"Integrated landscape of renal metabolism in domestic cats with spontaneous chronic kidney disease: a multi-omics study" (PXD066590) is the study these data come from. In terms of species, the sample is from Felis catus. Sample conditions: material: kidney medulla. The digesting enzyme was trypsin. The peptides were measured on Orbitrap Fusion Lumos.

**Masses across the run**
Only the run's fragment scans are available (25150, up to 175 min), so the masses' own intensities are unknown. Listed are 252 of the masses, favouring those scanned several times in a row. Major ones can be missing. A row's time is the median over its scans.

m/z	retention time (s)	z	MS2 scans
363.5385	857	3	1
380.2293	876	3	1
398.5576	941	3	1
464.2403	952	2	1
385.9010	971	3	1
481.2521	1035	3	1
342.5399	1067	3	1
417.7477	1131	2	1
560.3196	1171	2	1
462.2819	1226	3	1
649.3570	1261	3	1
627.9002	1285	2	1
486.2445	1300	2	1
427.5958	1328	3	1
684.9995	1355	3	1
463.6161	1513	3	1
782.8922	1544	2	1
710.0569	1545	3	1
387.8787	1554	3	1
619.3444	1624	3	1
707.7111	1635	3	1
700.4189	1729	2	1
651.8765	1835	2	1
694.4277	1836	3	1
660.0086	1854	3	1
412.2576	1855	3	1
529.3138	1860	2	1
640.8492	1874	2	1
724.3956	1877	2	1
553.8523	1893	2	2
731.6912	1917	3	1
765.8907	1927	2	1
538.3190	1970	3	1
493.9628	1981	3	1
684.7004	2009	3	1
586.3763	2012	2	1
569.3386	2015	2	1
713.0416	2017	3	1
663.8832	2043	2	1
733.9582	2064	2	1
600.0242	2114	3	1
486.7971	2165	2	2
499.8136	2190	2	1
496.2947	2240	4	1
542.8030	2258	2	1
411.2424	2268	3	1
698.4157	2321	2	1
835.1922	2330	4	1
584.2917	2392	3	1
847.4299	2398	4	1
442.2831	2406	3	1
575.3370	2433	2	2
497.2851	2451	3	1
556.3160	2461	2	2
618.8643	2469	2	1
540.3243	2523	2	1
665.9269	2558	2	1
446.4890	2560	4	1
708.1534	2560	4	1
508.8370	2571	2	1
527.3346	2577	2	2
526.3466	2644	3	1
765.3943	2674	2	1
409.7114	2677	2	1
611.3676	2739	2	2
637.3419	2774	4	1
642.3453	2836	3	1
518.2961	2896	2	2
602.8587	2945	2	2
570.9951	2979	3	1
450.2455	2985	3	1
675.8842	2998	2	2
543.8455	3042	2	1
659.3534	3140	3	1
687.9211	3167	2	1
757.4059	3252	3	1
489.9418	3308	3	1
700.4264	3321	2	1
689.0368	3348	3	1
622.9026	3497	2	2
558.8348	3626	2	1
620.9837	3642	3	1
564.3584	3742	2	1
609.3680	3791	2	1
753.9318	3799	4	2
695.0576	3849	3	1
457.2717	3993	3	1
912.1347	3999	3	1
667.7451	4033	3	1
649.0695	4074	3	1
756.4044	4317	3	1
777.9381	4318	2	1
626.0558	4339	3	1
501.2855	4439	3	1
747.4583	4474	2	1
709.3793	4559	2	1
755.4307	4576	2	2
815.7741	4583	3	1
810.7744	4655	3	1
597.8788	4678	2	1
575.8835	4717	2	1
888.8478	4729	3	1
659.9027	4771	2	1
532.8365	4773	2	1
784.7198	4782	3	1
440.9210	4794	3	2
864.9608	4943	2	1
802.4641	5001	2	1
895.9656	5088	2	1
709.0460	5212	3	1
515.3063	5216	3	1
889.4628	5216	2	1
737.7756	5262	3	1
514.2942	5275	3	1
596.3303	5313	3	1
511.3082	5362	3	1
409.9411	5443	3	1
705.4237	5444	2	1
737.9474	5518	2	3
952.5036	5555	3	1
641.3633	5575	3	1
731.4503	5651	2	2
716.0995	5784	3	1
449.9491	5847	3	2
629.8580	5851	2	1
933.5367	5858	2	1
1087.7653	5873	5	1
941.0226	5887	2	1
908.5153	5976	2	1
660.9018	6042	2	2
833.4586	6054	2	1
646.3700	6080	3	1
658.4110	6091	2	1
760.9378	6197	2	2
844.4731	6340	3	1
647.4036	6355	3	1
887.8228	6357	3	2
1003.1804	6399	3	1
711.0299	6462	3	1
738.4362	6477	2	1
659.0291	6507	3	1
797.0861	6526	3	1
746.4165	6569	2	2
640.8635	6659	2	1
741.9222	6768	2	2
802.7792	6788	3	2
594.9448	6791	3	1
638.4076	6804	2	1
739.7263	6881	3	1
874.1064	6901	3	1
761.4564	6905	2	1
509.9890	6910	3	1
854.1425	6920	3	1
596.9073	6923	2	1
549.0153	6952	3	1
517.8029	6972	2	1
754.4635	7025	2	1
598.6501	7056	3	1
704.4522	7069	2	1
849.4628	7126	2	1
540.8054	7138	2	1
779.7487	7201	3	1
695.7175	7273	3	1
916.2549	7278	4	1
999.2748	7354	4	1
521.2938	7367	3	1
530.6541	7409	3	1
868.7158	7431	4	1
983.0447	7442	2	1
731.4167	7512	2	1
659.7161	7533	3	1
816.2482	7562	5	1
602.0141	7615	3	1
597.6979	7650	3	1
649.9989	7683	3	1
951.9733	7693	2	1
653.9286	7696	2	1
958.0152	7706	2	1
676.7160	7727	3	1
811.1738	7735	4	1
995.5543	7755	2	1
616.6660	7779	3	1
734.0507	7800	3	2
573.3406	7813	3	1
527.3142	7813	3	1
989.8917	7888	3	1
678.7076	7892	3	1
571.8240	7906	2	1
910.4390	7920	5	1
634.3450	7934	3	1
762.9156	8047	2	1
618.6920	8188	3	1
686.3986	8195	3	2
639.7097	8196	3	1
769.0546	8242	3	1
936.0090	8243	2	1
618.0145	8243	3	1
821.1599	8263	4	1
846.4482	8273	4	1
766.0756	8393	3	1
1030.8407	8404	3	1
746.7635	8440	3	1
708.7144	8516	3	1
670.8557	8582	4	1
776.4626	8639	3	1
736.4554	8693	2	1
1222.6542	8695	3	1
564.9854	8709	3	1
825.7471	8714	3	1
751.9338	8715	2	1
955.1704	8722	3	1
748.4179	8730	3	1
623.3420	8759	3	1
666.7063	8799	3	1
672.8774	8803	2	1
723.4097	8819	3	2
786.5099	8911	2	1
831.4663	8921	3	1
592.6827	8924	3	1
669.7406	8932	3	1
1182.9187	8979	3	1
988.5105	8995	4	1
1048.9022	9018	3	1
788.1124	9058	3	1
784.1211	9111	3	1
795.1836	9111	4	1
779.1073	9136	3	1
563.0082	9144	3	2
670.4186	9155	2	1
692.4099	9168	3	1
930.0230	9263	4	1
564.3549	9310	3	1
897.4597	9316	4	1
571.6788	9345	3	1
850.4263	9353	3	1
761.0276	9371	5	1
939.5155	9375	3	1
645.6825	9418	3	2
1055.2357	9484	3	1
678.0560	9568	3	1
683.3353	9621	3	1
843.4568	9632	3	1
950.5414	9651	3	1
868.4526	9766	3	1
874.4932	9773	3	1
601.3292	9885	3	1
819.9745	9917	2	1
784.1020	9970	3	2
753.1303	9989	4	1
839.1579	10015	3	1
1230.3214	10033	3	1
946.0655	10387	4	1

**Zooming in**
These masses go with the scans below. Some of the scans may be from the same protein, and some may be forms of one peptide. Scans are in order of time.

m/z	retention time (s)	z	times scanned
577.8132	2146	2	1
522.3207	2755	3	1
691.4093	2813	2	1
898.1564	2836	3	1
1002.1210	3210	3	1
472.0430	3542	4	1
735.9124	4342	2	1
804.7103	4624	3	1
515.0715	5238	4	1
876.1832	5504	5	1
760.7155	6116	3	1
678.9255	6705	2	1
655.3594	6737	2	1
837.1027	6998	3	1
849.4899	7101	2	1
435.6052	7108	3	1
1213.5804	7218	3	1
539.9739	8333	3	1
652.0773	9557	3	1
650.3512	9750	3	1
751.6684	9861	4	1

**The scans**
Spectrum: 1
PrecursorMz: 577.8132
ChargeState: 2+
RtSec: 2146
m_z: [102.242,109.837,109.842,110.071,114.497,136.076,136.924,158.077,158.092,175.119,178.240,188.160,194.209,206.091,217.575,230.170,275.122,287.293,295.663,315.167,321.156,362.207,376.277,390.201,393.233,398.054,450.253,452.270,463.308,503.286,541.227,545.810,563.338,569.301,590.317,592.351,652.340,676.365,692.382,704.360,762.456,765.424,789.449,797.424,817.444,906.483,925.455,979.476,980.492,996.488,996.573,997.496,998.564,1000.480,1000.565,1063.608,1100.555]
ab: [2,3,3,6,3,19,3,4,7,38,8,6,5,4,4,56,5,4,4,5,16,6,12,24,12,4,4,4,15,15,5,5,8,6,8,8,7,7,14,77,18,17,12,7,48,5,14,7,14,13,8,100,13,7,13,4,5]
Best hit: [+229.1629]-C[+57.0215]ISNIYR
Confidence: 0.99
Source protein: EGF-like domain-containing protein (LRP2, A0ABI8A380)
Fragment annotation: y1 +R (175.119); y5 (652.340); y6 +I (765.424); b1 +[+229.1629]-C[+57.0215] (390.201); b2 +I (503.286); b3 +S (590.317); b4 +N (704.360); b5 +I (817.444); y1-NH3 (158.092); y2-NH3 (321.156); a1 (362.207); a4 (676.365); a5 (789.449); precursor-NH3^2 (569.301); internal ISN (315.167); imm Y (136.076); cleaved tag (230.170)

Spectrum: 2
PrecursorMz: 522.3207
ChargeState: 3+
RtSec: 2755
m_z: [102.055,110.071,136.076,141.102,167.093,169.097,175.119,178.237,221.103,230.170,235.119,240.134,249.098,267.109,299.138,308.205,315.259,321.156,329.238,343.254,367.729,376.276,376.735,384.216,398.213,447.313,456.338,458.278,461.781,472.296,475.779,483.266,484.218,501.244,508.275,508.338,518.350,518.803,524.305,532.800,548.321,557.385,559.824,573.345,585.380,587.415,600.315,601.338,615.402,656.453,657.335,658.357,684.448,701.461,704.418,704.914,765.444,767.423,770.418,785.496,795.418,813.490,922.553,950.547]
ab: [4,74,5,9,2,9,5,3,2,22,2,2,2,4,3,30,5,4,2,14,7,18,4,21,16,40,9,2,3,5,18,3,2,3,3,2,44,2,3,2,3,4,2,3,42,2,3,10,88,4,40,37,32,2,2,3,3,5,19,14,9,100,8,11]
Best hit: [+229.1629]-LLEVEHPAAK[+229.1629]
Confidence: 0.99
Source protein: T-complex protein 1 subunit alpha (TCP1, A0ABI7Z4U7)
Fragment annotation: y1 +K[+229.1629] (376.276); y2 +A (447.313); y3 +A (518.350); y4 +P (615.402); y4^2 (308.205); y5^2 +H (376.735); b1 +[+229.1629]-L (343.254); b2 +L (456.338); b3 +E (585.380); b4 +V (684.448); b5 +E (813.490); b6 +H (950.547); b6^2 (475.779); b7^2 +P (524.305); b8^2 +A (559.824); a1 (315.259); a3 (557.385); a4 (656.453); a5 (785.496); a6 (922.553); internal PA-CO (141.102); internal PA (169.097); internal HP (235.119); internal PAA (240.134); internal EH-H2O (249.098); internal EH (267.109); imm E (102.055); imm H (110.071); cleaved tag (230.170)

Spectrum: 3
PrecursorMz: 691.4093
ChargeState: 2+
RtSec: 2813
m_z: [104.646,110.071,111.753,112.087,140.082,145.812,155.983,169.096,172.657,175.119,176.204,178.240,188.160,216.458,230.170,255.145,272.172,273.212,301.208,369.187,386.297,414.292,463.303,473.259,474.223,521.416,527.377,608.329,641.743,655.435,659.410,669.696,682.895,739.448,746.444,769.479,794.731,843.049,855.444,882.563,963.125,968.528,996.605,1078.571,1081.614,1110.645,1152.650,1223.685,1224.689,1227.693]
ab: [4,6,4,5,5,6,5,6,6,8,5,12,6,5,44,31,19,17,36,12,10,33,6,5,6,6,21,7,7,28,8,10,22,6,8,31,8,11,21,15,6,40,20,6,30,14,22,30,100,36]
Best hit: [+229.1629]-AIIQNLNNPR
Confidence: 0.99
Source protein: EGF-like domain-containing protein (LRP2, A0ABI8A380)
Fragment annotation: y1 +R (175.119); y2 +P (272.172); y7 (855.444); y8 +I (968.528); y9 +I (1081.614); b1 +[+229.1629]-A (301.208); b2 +I (414.292); b3 +I (527.377); b4 +Q (655.435); b5 +N (769.479); b6 +L (882.563); b7 +N (996.605); b8 +N (1110.645); y2-NH3 (255.145); y3-NH3 (369.187); a1 (273.212); a2 (386.297); precursor-NH3^2 (682.895); imm R-NH3 (112.087); cleaved tag (230.170)

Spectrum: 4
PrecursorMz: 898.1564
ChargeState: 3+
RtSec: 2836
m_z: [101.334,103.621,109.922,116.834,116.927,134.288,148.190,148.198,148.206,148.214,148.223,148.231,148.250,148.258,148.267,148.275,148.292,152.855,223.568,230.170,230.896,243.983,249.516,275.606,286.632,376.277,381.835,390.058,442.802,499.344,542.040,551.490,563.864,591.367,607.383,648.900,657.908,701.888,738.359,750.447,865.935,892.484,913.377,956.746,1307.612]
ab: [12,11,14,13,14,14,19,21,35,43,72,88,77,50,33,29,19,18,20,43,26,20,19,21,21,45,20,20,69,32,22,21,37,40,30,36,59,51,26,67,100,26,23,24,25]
Best hit: [+229.1629]-K[+229.1629]SPLIESTANMDNNQSQK[+229.1629]
Confidence: 0.99
Source protein: Protein phosphatase 1 regulatory subunit (PPP1R12A, A0ABI7X3W1)
Fragment annotation: y1 +K[+229.1629] (376.277); y3 +SQ (591.367); y9 (1307.612); b4^2 (442.802); b5^2 +I (499.344); b6^2 +E (563.864); b7^2 +S (607.383); b8^2 +T (657.908); b10^2 +AN (750.447); b8-H2O^2 (648.900); precursor-NH3^3 (892.484); cleaved tag (230.170)

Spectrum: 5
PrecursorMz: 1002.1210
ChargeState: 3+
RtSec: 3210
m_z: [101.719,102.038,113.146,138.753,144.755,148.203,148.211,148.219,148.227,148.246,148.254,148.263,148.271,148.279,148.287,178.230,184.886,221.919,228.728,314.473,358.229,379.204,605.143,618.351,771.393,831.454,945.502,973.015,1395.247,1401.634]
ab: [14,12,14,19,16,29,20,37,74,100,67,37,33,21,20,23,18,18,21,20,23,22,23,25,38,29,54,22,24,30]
Best hit: [+229.1629]-QPYVNNPC[+57.0215]GNNN[+0.9840]GGC[+57.0215]EQVC[+57.0215]VLSHR with an M+1 precursor
Confidence: 0.75
Lower-ranked matches: [+229.1629]-QPYVNNPC[+57.0215]GN[+0.9840]NNGGC[+57.0215]EQVC[+57.0215]VLSHR with an M+1 precursor - 0.05; another sequence or form - 0.20
Source protein: EGF-like domain-containing protein (LRP2, A0ABI8A380)
Fragment annotation under the best match: y6 (771.393); y12 (1401.634); b1 +[+229.1629]-Q (358.229); b3 +PY (618.351); b5 +VN (831.454); b6 +N (945.502)

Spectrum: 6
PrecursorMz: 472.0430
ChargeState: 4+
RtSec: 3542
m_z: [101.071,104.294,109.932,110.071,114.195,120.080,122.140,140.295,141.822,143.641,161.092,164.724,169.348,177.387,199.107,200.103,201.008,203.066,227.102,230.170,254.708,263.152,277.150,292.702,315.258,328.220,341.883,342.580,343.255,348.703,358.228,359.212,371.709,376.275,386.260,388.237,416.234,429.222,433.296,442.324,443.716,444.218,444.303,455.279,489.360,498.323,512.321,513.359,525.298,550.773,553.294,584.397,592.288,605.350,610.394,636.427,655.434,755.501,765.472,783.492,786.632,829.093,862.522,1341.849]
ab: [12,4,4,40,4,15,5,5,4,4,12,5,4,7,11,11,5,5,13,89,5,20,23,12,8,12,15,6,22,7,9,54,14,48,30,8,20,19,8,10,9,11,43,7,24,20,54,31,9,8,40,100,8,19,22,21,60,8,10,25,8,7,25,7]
Best hit: [+229.1629]-GEHLK[+229.1629]PEFLK[+229.1629]
Confidence: 0.99
Source protein: glutathione transferase (LOC101092550, A0ABI7XWY5)
Fragment annotation: y1 +K[+229.1629] (376.275); y2 +L (489.360); y3 +F (636.427); y4 +E (765.472); y5 +P (862.522); y6^2 +K[+229.1629] (610.394); b2 +[+229.1629]-GE (416.234); b3 +H (553.294); b3^2 (277.150); b5^2 +LK[+229.1629] (512.321); b5^3 (341.883); a2 (388.237); a3 (525.298); imm H (110.071); imm F (120.080); cleaved tag (230.170)

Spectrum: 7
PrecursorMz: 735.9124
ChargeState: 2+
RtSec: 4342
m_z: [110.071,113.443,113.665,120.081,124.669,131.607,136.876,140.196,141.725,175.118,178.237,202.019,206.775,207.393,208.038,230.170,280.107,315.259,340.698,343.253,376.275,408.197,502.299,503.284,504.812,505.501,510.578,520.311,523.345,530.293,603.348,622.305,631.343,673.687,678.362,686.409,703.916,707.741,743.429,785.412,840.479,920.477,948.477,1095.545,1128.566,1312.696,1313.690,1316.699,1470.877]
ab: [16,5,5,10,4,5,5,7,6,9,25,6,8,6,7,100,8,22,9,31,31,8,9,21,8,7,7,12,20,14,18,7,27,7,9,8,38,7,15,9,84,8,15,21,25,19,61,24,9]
Best hit: [+229.1629]-IC[+57.0215]QPGYFK[+229.1629]
Confidence: 0.99
Source protein: EGF-like domain-containing protein (LRP2, A0ABI8A380)
Fragment annotation: y1 +K[+229.1629] (376.275); y2 +F (523.345); y3 +Y (686.409); y4 +G (743.429); y5 +P (840.479); y7 +C[+57.0215]Q (1128.566); b1 +[+229.1629]-I (343.253); b2 +C[+57.0215] (503.284); b3 +Q (631.343); b5 +PG (785.412); b6 +Y (948.477); b7 +F (1095.545); a1 (315.259); a3 (603.348); imm F (120.081); cleaved tag (230.170)

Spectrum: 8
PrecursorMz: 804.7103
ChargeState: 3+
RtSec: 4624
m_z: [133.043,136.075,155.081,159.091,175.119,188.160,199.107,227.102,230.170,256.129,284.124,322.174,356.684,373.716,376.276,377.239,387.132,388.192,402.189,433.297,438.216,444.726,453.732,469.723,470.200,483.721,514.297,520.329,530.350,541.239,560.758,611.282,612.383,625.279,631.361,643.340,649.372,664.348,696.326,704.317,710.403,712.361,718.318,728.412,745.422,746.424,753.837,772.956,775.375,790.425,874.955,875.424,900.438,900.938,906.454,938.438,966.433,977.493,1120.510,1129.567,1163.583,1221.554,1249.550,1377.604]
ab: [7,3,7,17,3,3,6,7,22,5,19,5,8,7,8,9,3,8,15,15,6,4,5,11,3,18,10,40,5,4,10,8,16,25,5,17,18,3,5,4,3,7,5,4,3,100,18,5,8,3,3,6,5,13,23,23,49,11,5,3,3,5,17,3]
Best hit: [+229.1629]-FHEC[+57.0215]YPGEWAC[+57.0215]PESGK[+229.1629]
Confidence: 0.99
Source protein: EGF-like domain-containing protein (LRP2, A0ABI8A380)
Fragment annotation: y1 +K[+229.1629] (376.276); y2 +G (433.297); y3 +S (520.329); y4 +E (649.372); y5 +P (746.424); y5^2 (373.716); y6 +C[+57.0215] (906.454); y6^2 (453.732); y7 +A (977.493); y8 +W (1163.583); b1 +[+229.1629]-F (377.239); b2 +H (514.297); b3 +E (643.340); b3^2 (322.174); b4^2 +C[+57.0215] (402.189); b5 +Y (966.433); b5^2 (483.721); b7 +PG (1120.510); b7^2 (560.758); b8 +E (1249.550); b8^2 (625.279); b9^2 +W (718.318); b10^2 +A (753.837); y4-H2O (631.361); y5-H2O (728.412); y6-H2O^2 (444.726); a5 (938.438); a8 (1221.554); internal PG (155.081); internal PE-CO (199.107); internal PE (227.102); internal PGE (284.124); internal C[+57.0215]PE (387.132); internal PGEW (470.200); internal PGEWA (541.239); imm C(cam) (133.043); imm Y (136.075); imm W (159.091); cleaved tag (230.170)

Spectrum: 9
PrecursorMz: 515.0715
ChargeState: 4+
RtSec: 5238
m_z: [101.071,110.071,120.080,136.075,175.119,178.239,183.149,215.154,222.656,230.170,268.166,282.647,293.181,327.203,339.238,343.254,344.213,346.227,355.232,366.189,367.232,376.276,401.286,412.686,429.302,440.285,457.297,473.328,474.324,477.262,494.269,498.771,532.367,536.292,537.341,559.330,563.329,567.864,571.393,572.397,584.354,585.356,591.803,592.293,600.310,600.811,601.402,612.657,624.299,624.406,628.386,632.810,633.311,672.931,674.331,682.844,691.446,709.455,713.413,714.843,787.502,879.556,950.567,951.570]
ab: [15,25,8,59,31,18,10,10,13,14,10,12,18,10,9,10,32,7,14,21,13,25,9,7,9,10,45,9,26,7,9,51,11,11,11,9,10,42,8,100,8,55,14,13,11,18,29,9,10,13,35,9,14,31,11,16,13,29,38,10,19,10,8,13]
Best hit: [+229.1629]-NIQQPLGVVAVHPVK[+229.1629]
Confidence: 0.99
Source protein: EGF-like domain-containing protein (LRP2, A0ABI8A380)
Fragment annotation: y1 +K[+229.1629] (376.276); y3 +PV (572.397); y4 +H (709.455); y4^2 (355.232); y6 +AV (879.556); y6^2 (440.285); y9^2 +GVV (567.864); y10^2 +L (624.406); y11^2 +P (672.931); b1 +[+229.1629]-N (344.213); b2 +I (457.297); b3 +Q (585.356); b4 +Q (713.413); y4-H2O (691.446); a2 (429.302); internal PLG (268.166); internal GVVA (327.203); internal PLGV (367.232); internal PLGVVA (537.341); imm Q (101.071); imm H (110.071); cleaved tag (230.170)

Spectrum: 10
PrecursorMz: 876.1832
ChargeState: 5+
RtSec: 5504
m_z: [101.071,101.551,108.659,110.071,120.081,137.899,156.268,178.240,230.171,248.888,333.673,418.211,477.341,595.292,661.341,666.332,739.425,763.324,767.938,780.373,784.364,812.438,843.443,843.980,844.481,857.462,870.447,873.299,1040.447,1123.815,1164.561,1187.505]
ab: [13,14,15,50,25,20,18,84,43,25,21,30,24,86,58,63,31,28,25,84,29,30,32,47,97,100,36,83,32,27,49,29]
Best hit: [+229.1629]-SYDANTQTGSNYC[+57.0215]NRPTHPN[+0.9840]GDC[+57.0215]SHFC[+57.0215]FPVPNFQR with an M+1 precursor
Confidence: 0.55
Lower-ranked matches: another sequence or form - 0.45
Source protein: EGF-like domain-containing protein (LRP2, A0ABI8A380), if the peptide is right
Fragment annotation: y5 (661.341); y7 +PV (857.462); y9 +C[+57.0215]F (1164.561); y17^2 (1040.447); b3 +[+229.1629]-SYD (595.292); b4 +A (666.332); b5 +N (780.373); imm Q (101.071); imm H (110.071); imm F (120.081); cleaved tag (230.171)

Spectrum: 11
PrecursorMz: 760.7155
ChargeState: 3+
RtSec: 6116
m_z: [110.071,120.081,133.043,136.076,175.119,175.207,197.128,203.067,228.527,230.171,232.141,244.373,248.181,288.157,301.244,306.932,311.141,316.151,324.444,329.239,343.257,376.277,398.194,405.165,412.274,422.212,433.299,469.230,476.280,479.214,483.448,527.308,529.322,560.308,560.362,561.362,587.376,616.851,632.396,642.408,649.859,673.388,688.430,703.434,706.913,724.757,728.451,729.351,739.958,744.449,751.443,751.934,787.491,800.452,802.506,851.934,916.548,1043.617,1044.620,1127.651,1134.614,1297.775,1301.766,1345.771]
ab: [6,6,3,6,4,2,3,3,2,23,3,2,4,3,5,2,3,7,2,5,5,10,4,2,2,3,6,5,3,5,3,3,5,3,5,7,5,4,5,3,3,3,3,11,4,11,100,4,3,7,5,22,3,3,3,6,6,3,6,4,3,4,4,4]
Best hit: SDIYVC[+57.0215]MISSAHNVAAQGK[+229.1629]
Confidence: 0.99
Source protein: Rab GDP dissociation inhibitor (GDI2, A0ABI7Y7N5)
Fragment annotation: y1 +K[+229.1629] (376.277); y2 +G (433.299); y3 +Q (561.362); y4 +A (632.396); y5 +A (703.434); y6 +V (802.506); y7 +N (916.548); y8^2 +H (527.308); y11^2 +SSA (649.859); y14^2 +C[+57.0215]MI (851.934); b2 +SD (203.067); b3 +I (316.151); b4 +Y (479.214); a3 (288.157); internal C[+57.0215]MI (405.165); imm H (110.071); imm C(cam) (133.043); imm Y (136.076); cleaved tag (230.171)

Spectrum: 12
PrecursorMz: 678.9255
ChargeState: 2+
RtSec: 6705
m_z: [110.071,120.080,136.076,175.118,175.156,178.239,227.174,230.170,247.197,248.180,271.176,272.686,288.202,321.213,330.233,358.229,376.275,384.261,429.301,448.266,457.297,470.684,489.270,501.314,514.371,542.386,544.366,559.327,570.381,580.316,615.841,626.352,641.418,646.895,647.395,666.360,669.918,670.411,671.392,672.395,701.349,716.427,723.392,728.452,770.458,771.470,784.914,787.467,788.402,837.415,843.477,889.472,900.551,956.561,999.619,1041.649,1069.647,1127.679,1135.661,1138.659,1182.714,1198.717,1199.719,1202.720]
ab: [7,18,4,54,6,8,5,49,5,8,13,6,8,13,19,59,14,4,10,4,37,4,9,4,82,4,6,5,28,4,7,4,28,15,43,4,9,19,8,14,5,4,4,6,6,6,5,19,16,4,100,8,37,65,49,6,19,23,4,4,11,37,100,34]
Best hit: [+229.1629]-QVIASDLILR
Confidence: 0.99
Source protein: EGF-like domain-containing protein (LRP2, A0ABI8A380)
Fragment annotation: y1 +R (175.118); y2 +L (288.202); y4 +LI (514.371); y6 +SD (716.427); y7 +A (787.467); y8 +I (900.551); y9 +V (999.619); b1 +[+229.1629]-Q (358.229); b2 +V (457.297); b3 +I (570.381); b4 +A (641.418); b5 +S (728.452); b6 +D (843.477); b7 +L (956.561); b8 +I (1069.647); y2-NH3 (271.176); y3-NH3 (384.261); a1 (330.233); a2 (429.301); a3 (542.386); a8 (1041.649); precursor-H2O^2 (669.918); precursor-NH3^2 (670.411); internal LI (227.174); cleaved tag (230.170)

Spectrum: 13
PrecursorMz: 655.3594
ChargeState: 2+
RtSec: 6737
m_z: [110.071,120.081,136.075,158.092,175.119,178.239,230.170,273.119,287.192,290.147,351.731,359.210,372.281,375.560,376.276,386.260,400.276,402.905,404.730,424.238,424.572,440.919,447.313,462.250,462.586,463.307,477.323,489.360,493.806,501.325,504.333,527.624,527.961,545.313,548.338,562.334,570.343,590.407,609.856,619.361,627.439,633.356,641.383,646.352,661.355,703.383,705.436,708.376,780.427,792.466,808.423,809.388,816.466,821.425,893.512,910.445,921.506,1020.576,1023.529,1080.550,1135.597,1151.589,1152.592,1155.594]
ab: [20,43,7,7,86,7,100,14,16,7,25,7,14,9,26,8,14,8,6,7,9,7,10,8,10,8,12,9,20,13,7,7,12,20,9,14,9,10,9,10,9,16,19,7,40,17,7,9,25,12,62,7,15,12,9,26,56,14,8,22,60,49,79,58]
Best hit: [+229.1629]-GITC[+57.0215]FLVDR
Confidence: 0.99
Source protein: Short/branched chain specific acyl-CoA dehydrogenase, mitochondrial (ACADSB, A0ABI7X857)
Fragment annotation: y1 +R (175.119); y2 +D (290.147); y7 (910.445); y8 +I (1023.529); b1 +[+229.1629]-G (287.192); b2 +I (400.276); b3 +T (501.325); b4 +C[+57.0215] (661.355); b5 +F (808.423); b6 +L (921.506); b7 +V (1020.576); b8 +D (1135.597); y1-NH3 (158.092); y2-NH3 (273.119); a2 (372.281); a4 (633.356); a5 (780.427); a6 (893.512); precursor-H2O^2 (646.352); imm F (120.081); cleaved tag (230.170)

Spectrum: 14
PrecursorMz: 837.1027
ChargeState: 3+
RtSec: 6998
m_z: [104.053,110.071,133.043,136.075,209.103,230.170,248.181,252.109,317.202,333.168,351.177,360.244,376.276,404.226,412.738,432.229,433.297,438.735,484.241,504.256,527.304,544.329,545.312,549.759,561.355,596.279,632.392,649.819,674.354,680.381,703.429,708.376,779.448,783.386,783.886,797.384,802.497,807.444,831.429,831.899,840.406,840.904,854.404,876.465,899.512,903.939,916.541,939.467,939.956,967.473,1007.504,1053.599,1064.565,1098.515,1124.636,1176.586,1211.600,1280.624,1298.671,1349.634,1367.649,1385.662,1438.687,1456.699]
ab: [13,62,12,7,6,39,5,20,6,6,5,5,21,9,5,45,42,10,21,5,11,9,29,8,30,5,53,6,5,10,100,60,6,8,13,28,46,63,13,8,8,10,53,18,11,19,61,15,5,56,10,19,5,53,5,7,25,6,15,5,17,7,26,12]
Relative to scan 11, this peptide measures about 229.16 Da heavier. Shared peaks include that scan's y1, y2, y3, y4, y5, y6, y7 and y8^2. Moved by the same mass: scan 11's b2 to 432.229, b3 to 545.312, b4 to 708.376.
Best hit: [+229.1629]-SDIYVC[+57.0215]MISSAHNVAAQGK[+229.1629]
Confidence: 0.99
Source protein: Rab GDP dissociation inhibitor (GDI2, A0ABI7Y7N5)
Fragment annotation: y1 +K[+229.1629] (376.276); y2 +G (433.297); y3 +Q (561.355); y4 +A (632.392); y5 +A (703.429); y6 +V (802.497); y7 +N (916.541); y8 +H (1053.599); y8^2 (527.304); y9 +A (1124.636); b1 +[+229.1629]-S (317.202); b2 +D (432.229); b3 +I (545.312); b4 +Y (708.376); b5 +V (807.444); b6 +C[+57.0215] (967.473); b7 +M (1098.515); b8 +I (1211.600); b10 +SS (1385.662); b11 +A (1456.699); b12^2 +H (797.384); b13^2 +N (854.404); b14^2 +V (903.939); y3-NH3 (544.329); y7-NH3 (899.512); b9-H2O (1280.624); b10-H2O (1367.649); b11-H2O (1438.687); a4 (680.381); a5 (779.448); precursor-NH3^3 (831.429); internal AH (209.103); internal HN (252.109); internal HNV (351.177); imm M (104.053); imm H (110.071); imm C(cam) (133.043); imm Y (136.075); cleaved tag (230.170)

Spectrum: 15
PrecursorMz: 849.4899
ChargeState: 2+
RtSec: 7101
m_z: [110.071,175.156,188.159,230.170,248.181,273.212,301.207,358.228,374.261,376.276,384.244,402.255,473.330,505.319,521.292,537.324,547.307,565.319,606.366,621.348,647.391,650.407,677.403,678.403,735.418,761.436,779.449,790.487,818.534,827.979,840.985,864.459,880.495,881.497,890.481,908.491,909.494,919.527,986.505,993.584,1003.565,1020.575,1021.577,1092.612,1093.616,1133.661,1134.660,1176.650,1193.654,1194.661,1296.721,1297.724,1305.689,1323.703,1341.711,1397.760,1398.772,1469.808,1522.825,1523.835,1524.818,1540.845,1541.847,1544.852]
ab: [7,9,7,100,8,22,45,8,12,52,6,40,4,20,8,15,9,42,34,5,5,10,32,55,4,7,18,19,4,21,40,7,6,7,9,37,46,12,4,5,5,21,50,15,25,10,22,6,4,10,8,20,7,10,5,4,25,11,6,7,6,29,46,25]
Best hit: [+229.1629]-ATYLTELATEK[+229.1629]
Confidence: 0.99
Source protein: Short/branched chain specific acyl-CoA dehydrogenase, mitochondrial (ACADSB, A0ABI7X857)
Fragment annotation: y1 +K[+229.1629] (376.276); y2 +E (505.319); y3 +T (606.366); y4 +A (677.403); y5 +L (790.487); y6 +E (919.527); y7 +T (1020.575); y8 +L (1133.661); y9 +Y (1296.721); y10 +T (1397.760); b1 +[+229.1629]-A (301.207); b2 +T (402.255); b3 +Y (565.319); b4 +L (678.403); b5 +T (779.449); b6 +E (908.491); b7 +L (1021.577); b8 +A (1092.612); b9 +T (1193.654); b2-H2O (384.244); b3-H2O (547.307); b5-H2O (761.436); b6-H2O (890.481); b7-H2O (1003.565); a1 (273.212); a2 (374.261); a3 (537.324); a4 (650.407); a6 (880.495); a7 (993.584); cleaved tag (230.170)

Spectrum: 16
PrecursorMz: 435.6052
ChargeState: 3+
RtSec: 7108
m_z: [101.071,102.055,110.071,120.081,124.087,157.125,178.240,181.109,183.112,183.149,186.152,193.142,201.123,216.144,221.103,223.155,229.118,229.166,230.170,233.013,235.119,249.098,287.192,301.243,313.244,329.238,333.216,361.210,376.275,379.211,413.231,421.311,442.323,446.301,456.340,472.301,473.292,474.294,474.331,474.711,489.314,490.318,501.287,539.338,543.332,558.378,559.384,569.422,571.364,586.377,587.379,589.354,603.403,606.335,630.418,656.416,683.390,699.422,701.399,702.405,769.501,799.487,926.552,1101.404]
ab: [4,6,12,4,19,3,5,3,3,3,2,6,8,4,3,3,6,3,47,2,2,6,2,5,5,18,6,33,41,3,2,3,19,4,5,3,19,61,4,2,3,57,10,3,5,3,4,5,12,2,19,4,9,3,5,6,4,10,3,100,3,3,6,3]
Best hit: [+229.1629]-MLLDLNK[+229.1629]
Confidence: 0.98
Source protein: Trifunctional enzyme subunit beta, mitochondrial (HADHB, A0ABI7XL76)
Fragment annotation: y1 +K[+229.1629] (376.275); y2 +N (490.318); y3 +L (603.403); b1 +[+229.1629]-M (361.210); b2 +L (474.294); b3 +L (587.379); b4 +D (702.405); y2-NH3 (473.292); y3-NH3 (586.377); y4-NH3 (701.399); a1 (333.216); a2 (446.301); a3 (559.384); internal LD-CO (201.123); internal LD (229.118); cleaved tag (230.170)

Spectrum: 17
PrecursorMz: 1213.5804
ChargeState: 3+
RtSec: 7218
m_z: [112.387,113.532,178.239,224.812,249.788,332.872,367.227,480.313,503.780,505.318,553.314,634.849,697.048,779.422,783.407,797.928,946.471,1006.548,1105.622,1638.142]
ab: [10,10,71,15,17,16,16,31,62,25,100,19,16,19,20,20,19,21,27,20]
Best hit: [+229.1629]-HLPSDINVYATTAANPTESSYAC[+57.0215]YYDEK[+229.1629]
Confidence: 0.90
Source protein: Legumain (LGMN, A0ABI7XKC3)
Fragment annotation: y2 +EK[+229.1629] (505.318); y4 +YD (783.407); y5 +Y (946.471); b1 +[+229.1629]-H (367.227); b2 +L (480.313); b5 +PSD (779.422); b7 +IN (1006.548); b7^2 (503.780); b8 +V (1105.622); b8^2 (553.314); b9^2 +Y (634.849); b13-H2O^2 (797.928)

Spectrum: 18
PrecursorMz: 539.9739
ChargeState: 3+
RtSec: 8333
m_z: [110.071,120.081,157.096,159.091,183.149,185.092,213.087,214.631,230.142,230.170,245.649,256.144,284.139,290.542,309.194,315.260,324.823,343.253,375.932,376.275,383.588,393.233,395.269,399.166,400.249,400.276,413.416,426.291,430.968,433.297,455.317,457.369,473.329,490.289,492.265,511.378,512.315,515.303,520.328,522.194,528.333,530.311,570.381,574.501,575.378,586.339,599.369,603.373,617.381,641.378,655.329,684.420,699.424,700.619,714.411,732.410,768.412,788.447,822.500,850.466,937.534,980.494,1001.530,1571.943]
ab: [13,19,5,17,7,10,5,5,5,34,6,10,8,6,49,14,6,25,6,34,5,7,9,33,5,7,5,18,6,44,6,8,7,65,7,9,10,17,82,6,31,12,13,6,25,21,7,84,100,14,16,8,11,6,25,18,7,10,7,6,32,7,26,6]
Best hit: [+229.1629]-IM[+15.9949]LPWDPSGK[+229.1629]
Confidence: 0.99
Source protein: Small ribosomal subunit protein uS3 (RPS3, A0ABI7ZXA7)
Fragment annotation: y1 +K[+229.1629] (376.275); y2 +G (433.297); y3 +S (520.328); y4 +P (617.381); y4^2 (309.194); y5 +D (732.410); b1 +[+229.1629]-I (343.253); b2 +M[+15.9949] (490.289); b3 +L (603.373); b6 +PWD (1001.530); y4-H2O (599.369); b2-CH4SO (426.291); b6-CH4SO (937.534); a1 (315.260); a3 (575.378); internal PS-CO (157.096); internal PS (185.092); internal DP (213.087); internal PW-CO (256.144); internal PW (284.139); internal PWD (399.166); imm W (159.091); cleaved tag (230.170)

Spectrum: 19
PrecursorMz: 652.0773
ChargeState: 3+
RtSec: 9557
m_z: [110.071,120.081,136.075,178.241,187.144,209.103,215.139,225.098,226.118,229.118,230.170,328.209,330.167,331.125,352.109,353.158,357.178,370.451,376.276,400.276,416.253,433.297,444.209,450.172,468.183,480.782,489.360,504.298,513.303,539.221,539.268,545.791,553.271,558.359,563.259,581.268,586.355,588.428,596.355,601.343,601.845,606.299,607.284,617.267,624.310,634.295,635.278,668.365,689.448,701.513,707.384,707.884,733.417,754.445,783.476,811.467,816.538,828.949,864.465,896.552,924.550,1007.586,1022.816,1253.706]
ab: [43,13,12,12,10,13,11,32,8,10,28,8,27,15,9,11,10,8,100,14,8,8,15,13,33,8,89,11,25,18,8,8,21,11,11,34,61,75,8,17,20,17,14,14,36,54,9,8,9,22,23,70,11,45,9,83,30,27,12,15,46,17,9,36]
Best hit: [+229.1629]-LGWPAGITLDIVLK[+229.1629]
Confidence: 0.99
Source protein: EGF-like domain-containing protein (LRP2, A0ABI8A380)
Fragment annotation: y1 +K[+229.1629] (376.276); y2 +L (489.360); y3 +V (588.428); y4 +I (701.513); y5 +D (816.538); b2 +[+229.1629]-LG (400.276); b3 +W (586.355); b5 +PA (754.445); b6 +G (811.467); b7 +I (924.550); b10 +TLD (1253.706); b8-H2O (1007.586); a3 (558.359); a6 (783.476); a7 (896.552); internal IT-CO (187.144); internal IT (215.139); internal PAG (226.118); internal LD (229.118); internal TLD (330.167); cleaved tag (230.170)

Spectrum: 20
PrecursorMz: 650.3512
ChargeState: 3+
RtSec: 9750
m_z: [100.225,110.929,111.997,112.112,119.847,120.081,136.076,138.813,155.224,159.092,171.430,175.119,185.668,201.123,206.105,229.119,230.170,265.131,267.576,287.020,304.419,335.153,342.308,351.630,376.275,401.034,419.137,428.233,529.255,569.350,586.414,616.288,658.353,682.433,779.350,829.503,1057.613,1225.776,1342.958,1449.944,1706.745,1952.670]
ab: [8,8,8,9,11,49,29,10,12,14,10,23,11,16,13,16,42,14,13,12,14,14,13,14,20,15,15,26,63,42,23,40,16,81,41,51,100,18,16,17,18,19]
Best hit: [+229.1629]-PLELFLDLYSPPC[+57.0215]R
Confidence: 0.99
Source protein: glutathione transferase (LOC101092550, A0ABI7XWY5)
Fragment annotation: y1 +R (175.119); y2 +C[+57.0215] (335.153); y4 +PP (529.255); y4^2 (265.131); y5 +S (616.288); y6 +Y (779.350); b3 +[+229.1629]-PLE (569.350); b4 +L (682.433); b5 +F (829.503); b7 +LD (1057.613); internal LD-CO (201.123); internal LD (229.119); imm F (120.081); imm Y (136.076); cleaved tag (230.170)

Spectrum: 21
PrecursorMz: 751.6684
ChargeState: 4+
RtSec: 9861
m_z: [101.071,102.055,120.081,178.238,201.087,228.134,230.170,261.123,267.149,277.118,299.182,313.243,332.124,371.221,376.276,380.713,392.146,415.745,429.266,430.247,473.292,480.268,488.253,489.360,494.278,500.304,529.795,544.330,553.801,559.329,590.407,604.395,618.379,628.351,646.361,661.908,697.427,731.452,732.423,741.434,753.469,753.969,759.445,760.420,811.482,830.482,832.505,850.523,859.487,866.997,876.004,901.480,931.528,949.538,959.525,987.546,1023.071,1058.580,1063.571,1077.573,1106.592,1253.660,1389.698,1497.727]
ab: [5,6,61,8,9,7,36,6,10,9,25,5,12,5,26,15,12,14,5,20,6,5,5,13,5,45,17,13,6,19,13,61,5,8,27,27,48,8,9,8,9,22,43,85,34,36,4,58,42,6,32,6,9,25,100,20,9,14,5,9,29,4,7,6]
Best hit: [+229.1629]-TLDSLAEFFEDLADK[+229.1629]PYTLK[+229.1629]
Confidence: 0.99
Source protein: Tight junction protein 2 (TJP2, A0ABI7ZKL8)
Fragment annotation: y1 +K[+229.1629] (376.276); y2 +L (489.360); y3 +T (590.407); y4 +Y (753.469); y5 +P (850.523); y6^2 +K[+229.1629] (604.395); y7^2 +D (661.908); y8^2 +A (697.427); y9^2 +L (753.969); y10^2 +D (811.482); y11^2 +E (876.004); y12^2 +F (949.538); y13^2 +F (1023.071); b3 +[+229.1629]-TLD (559.329); b4 +S (646.361); b5 +L (759.445); b6 +A (830.482); b7 +E (959.525); b8 +F (1106.592); b9 +F (1253.660); b11 +ED (1497.727); b15^2 (1077.573); y11-H2O^2 (866.997); b4-H2O (628.351); b5-H2O (741.434); a5 (731.452); a7 (931.528); internal AE (201.087); internal PY (261.123); internal EF (277.118); internal FED (392.146); internal DK[+229.1629] (473.292); internal ADK[+229.1629] (544.330); internal K[+229.1629]PY (618.379); imm E (102.055); imm F (120.081); cleaved tag (230.170)

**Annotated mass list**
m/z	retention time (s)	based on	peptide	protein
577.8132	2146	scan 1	[+229.1629]-C[+57.0215]ISNIYR	LRP2
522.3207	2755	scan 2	[+229.1629]-LLEVEHPAAK[+229.1629]	TCP1
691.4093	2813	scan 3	[+229.1629]-AIIQNLNNPR	LRP2
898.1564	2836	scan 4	[+229.1629]-K[+229.1629]SPLIESTANMDNNQSQK[+229.1629]	PPP1R12A
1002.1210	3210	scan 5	[+229.1629]-QPYVNNPC[+57.0215]GNNN[+0.9840]GGC[+57.0215]EQVC[+57.0215]VLSHR with an M+1 precursor (uncertain)	LRP2
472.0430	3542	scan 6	[+229.1629]-GEHLK[+229.1629]PEFLK[+229.1629]	glutathione transferase (A0ABI7XWY5)
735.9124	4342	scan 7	[+229.1629]-IC[+57.0215]QPGYFK[+229.1629]	LRP2
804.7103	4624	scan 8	[+229.1629]-FHEC[+57.0215]YPGEWAC[+57.0215]PESGK[+229.1629]	LRP2
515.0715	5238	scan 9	[+229.1629]-NIQQPLGVVAVHPVK[+229.1629]	LRP2
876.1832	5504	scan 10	[+229.1629]-SYDANTQTGSNYC[+57.0215]NRPTHPN[+0.9840]GDC[+57.0215]SHFC[+57.0215]FPVPNFQR with an M+1 precursor (uncertain)	LRP2, if the peptide is right
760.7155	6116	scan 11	SDIYVC[+57.0215]MISSAHNVAAQGK[+229.1629]	GDI2
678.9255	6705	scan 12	[+229.1629]-QVIASDLILR	LRP2
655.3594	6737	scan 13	[+229.1629]-GITC[+57.0215]FLVDR	ACADSB
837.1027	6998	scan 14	[+229.1629]-SDIYVC[+57.0215]MISSAHNVAAQGK[+229.1629]	GDI2
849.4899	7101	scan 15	[+229.1629]-ATYLTELATEK[+229.1629]	ACADSB
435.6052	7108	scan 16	[+229.1629]-MLLDLNK[+229.1629]	HADHB
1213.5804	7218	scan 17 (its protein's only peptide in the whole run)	[+229.1629]-HLPSDINVYATTAANPTESSYAC[+57.0215]YYDEK[+229.1629]	LGMN (rests on one peptide)
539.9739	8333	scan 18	[+229.1629]-IM[+15.9949]LPWDPSGK[+229.1629]	RPS3
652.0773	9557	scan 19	[+229.1629]-LGWPAGITLDIVLK[+229.1629]	LRP2
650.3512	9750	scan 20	[+229.1629]-PLELFLDLYSPPC[+57.0215]R	glutathione transferase (A0ABI7XWY5)
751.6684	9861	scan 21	[+229.1629]-TLDSLAEFFEDLADK[+229.1629]PYTLK[+229.1629]	TJP2

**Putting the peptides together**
- Scans 1, 3, 5, 7, 8, 9, 12 and 19: 8 peptides of EGF-like domain-containing protein (LRP2, A0ABI8A380). These scans cover residues 263-278, 554-567, 654-677, 818-827, 1198-1204, 1637-1646, 1685-1699 and 3634-3641 of its 4651 residues. Scan 10 may belong here too.
- Scans 6 and 20: 2 peptides of glutathione transferase (LOC101092550, A0ABI7XWY5). These scans cover residues 2-15 and 38-47 of its 242 residues.
- Scans 13 and 15: 2 peptides of Short/branched chain specific acyl-CoA dehydrogenase, mitochondrial (ACADSB, A0ABI7X857). These scans cover residues 196-206 and 267-275 of its 468 residues.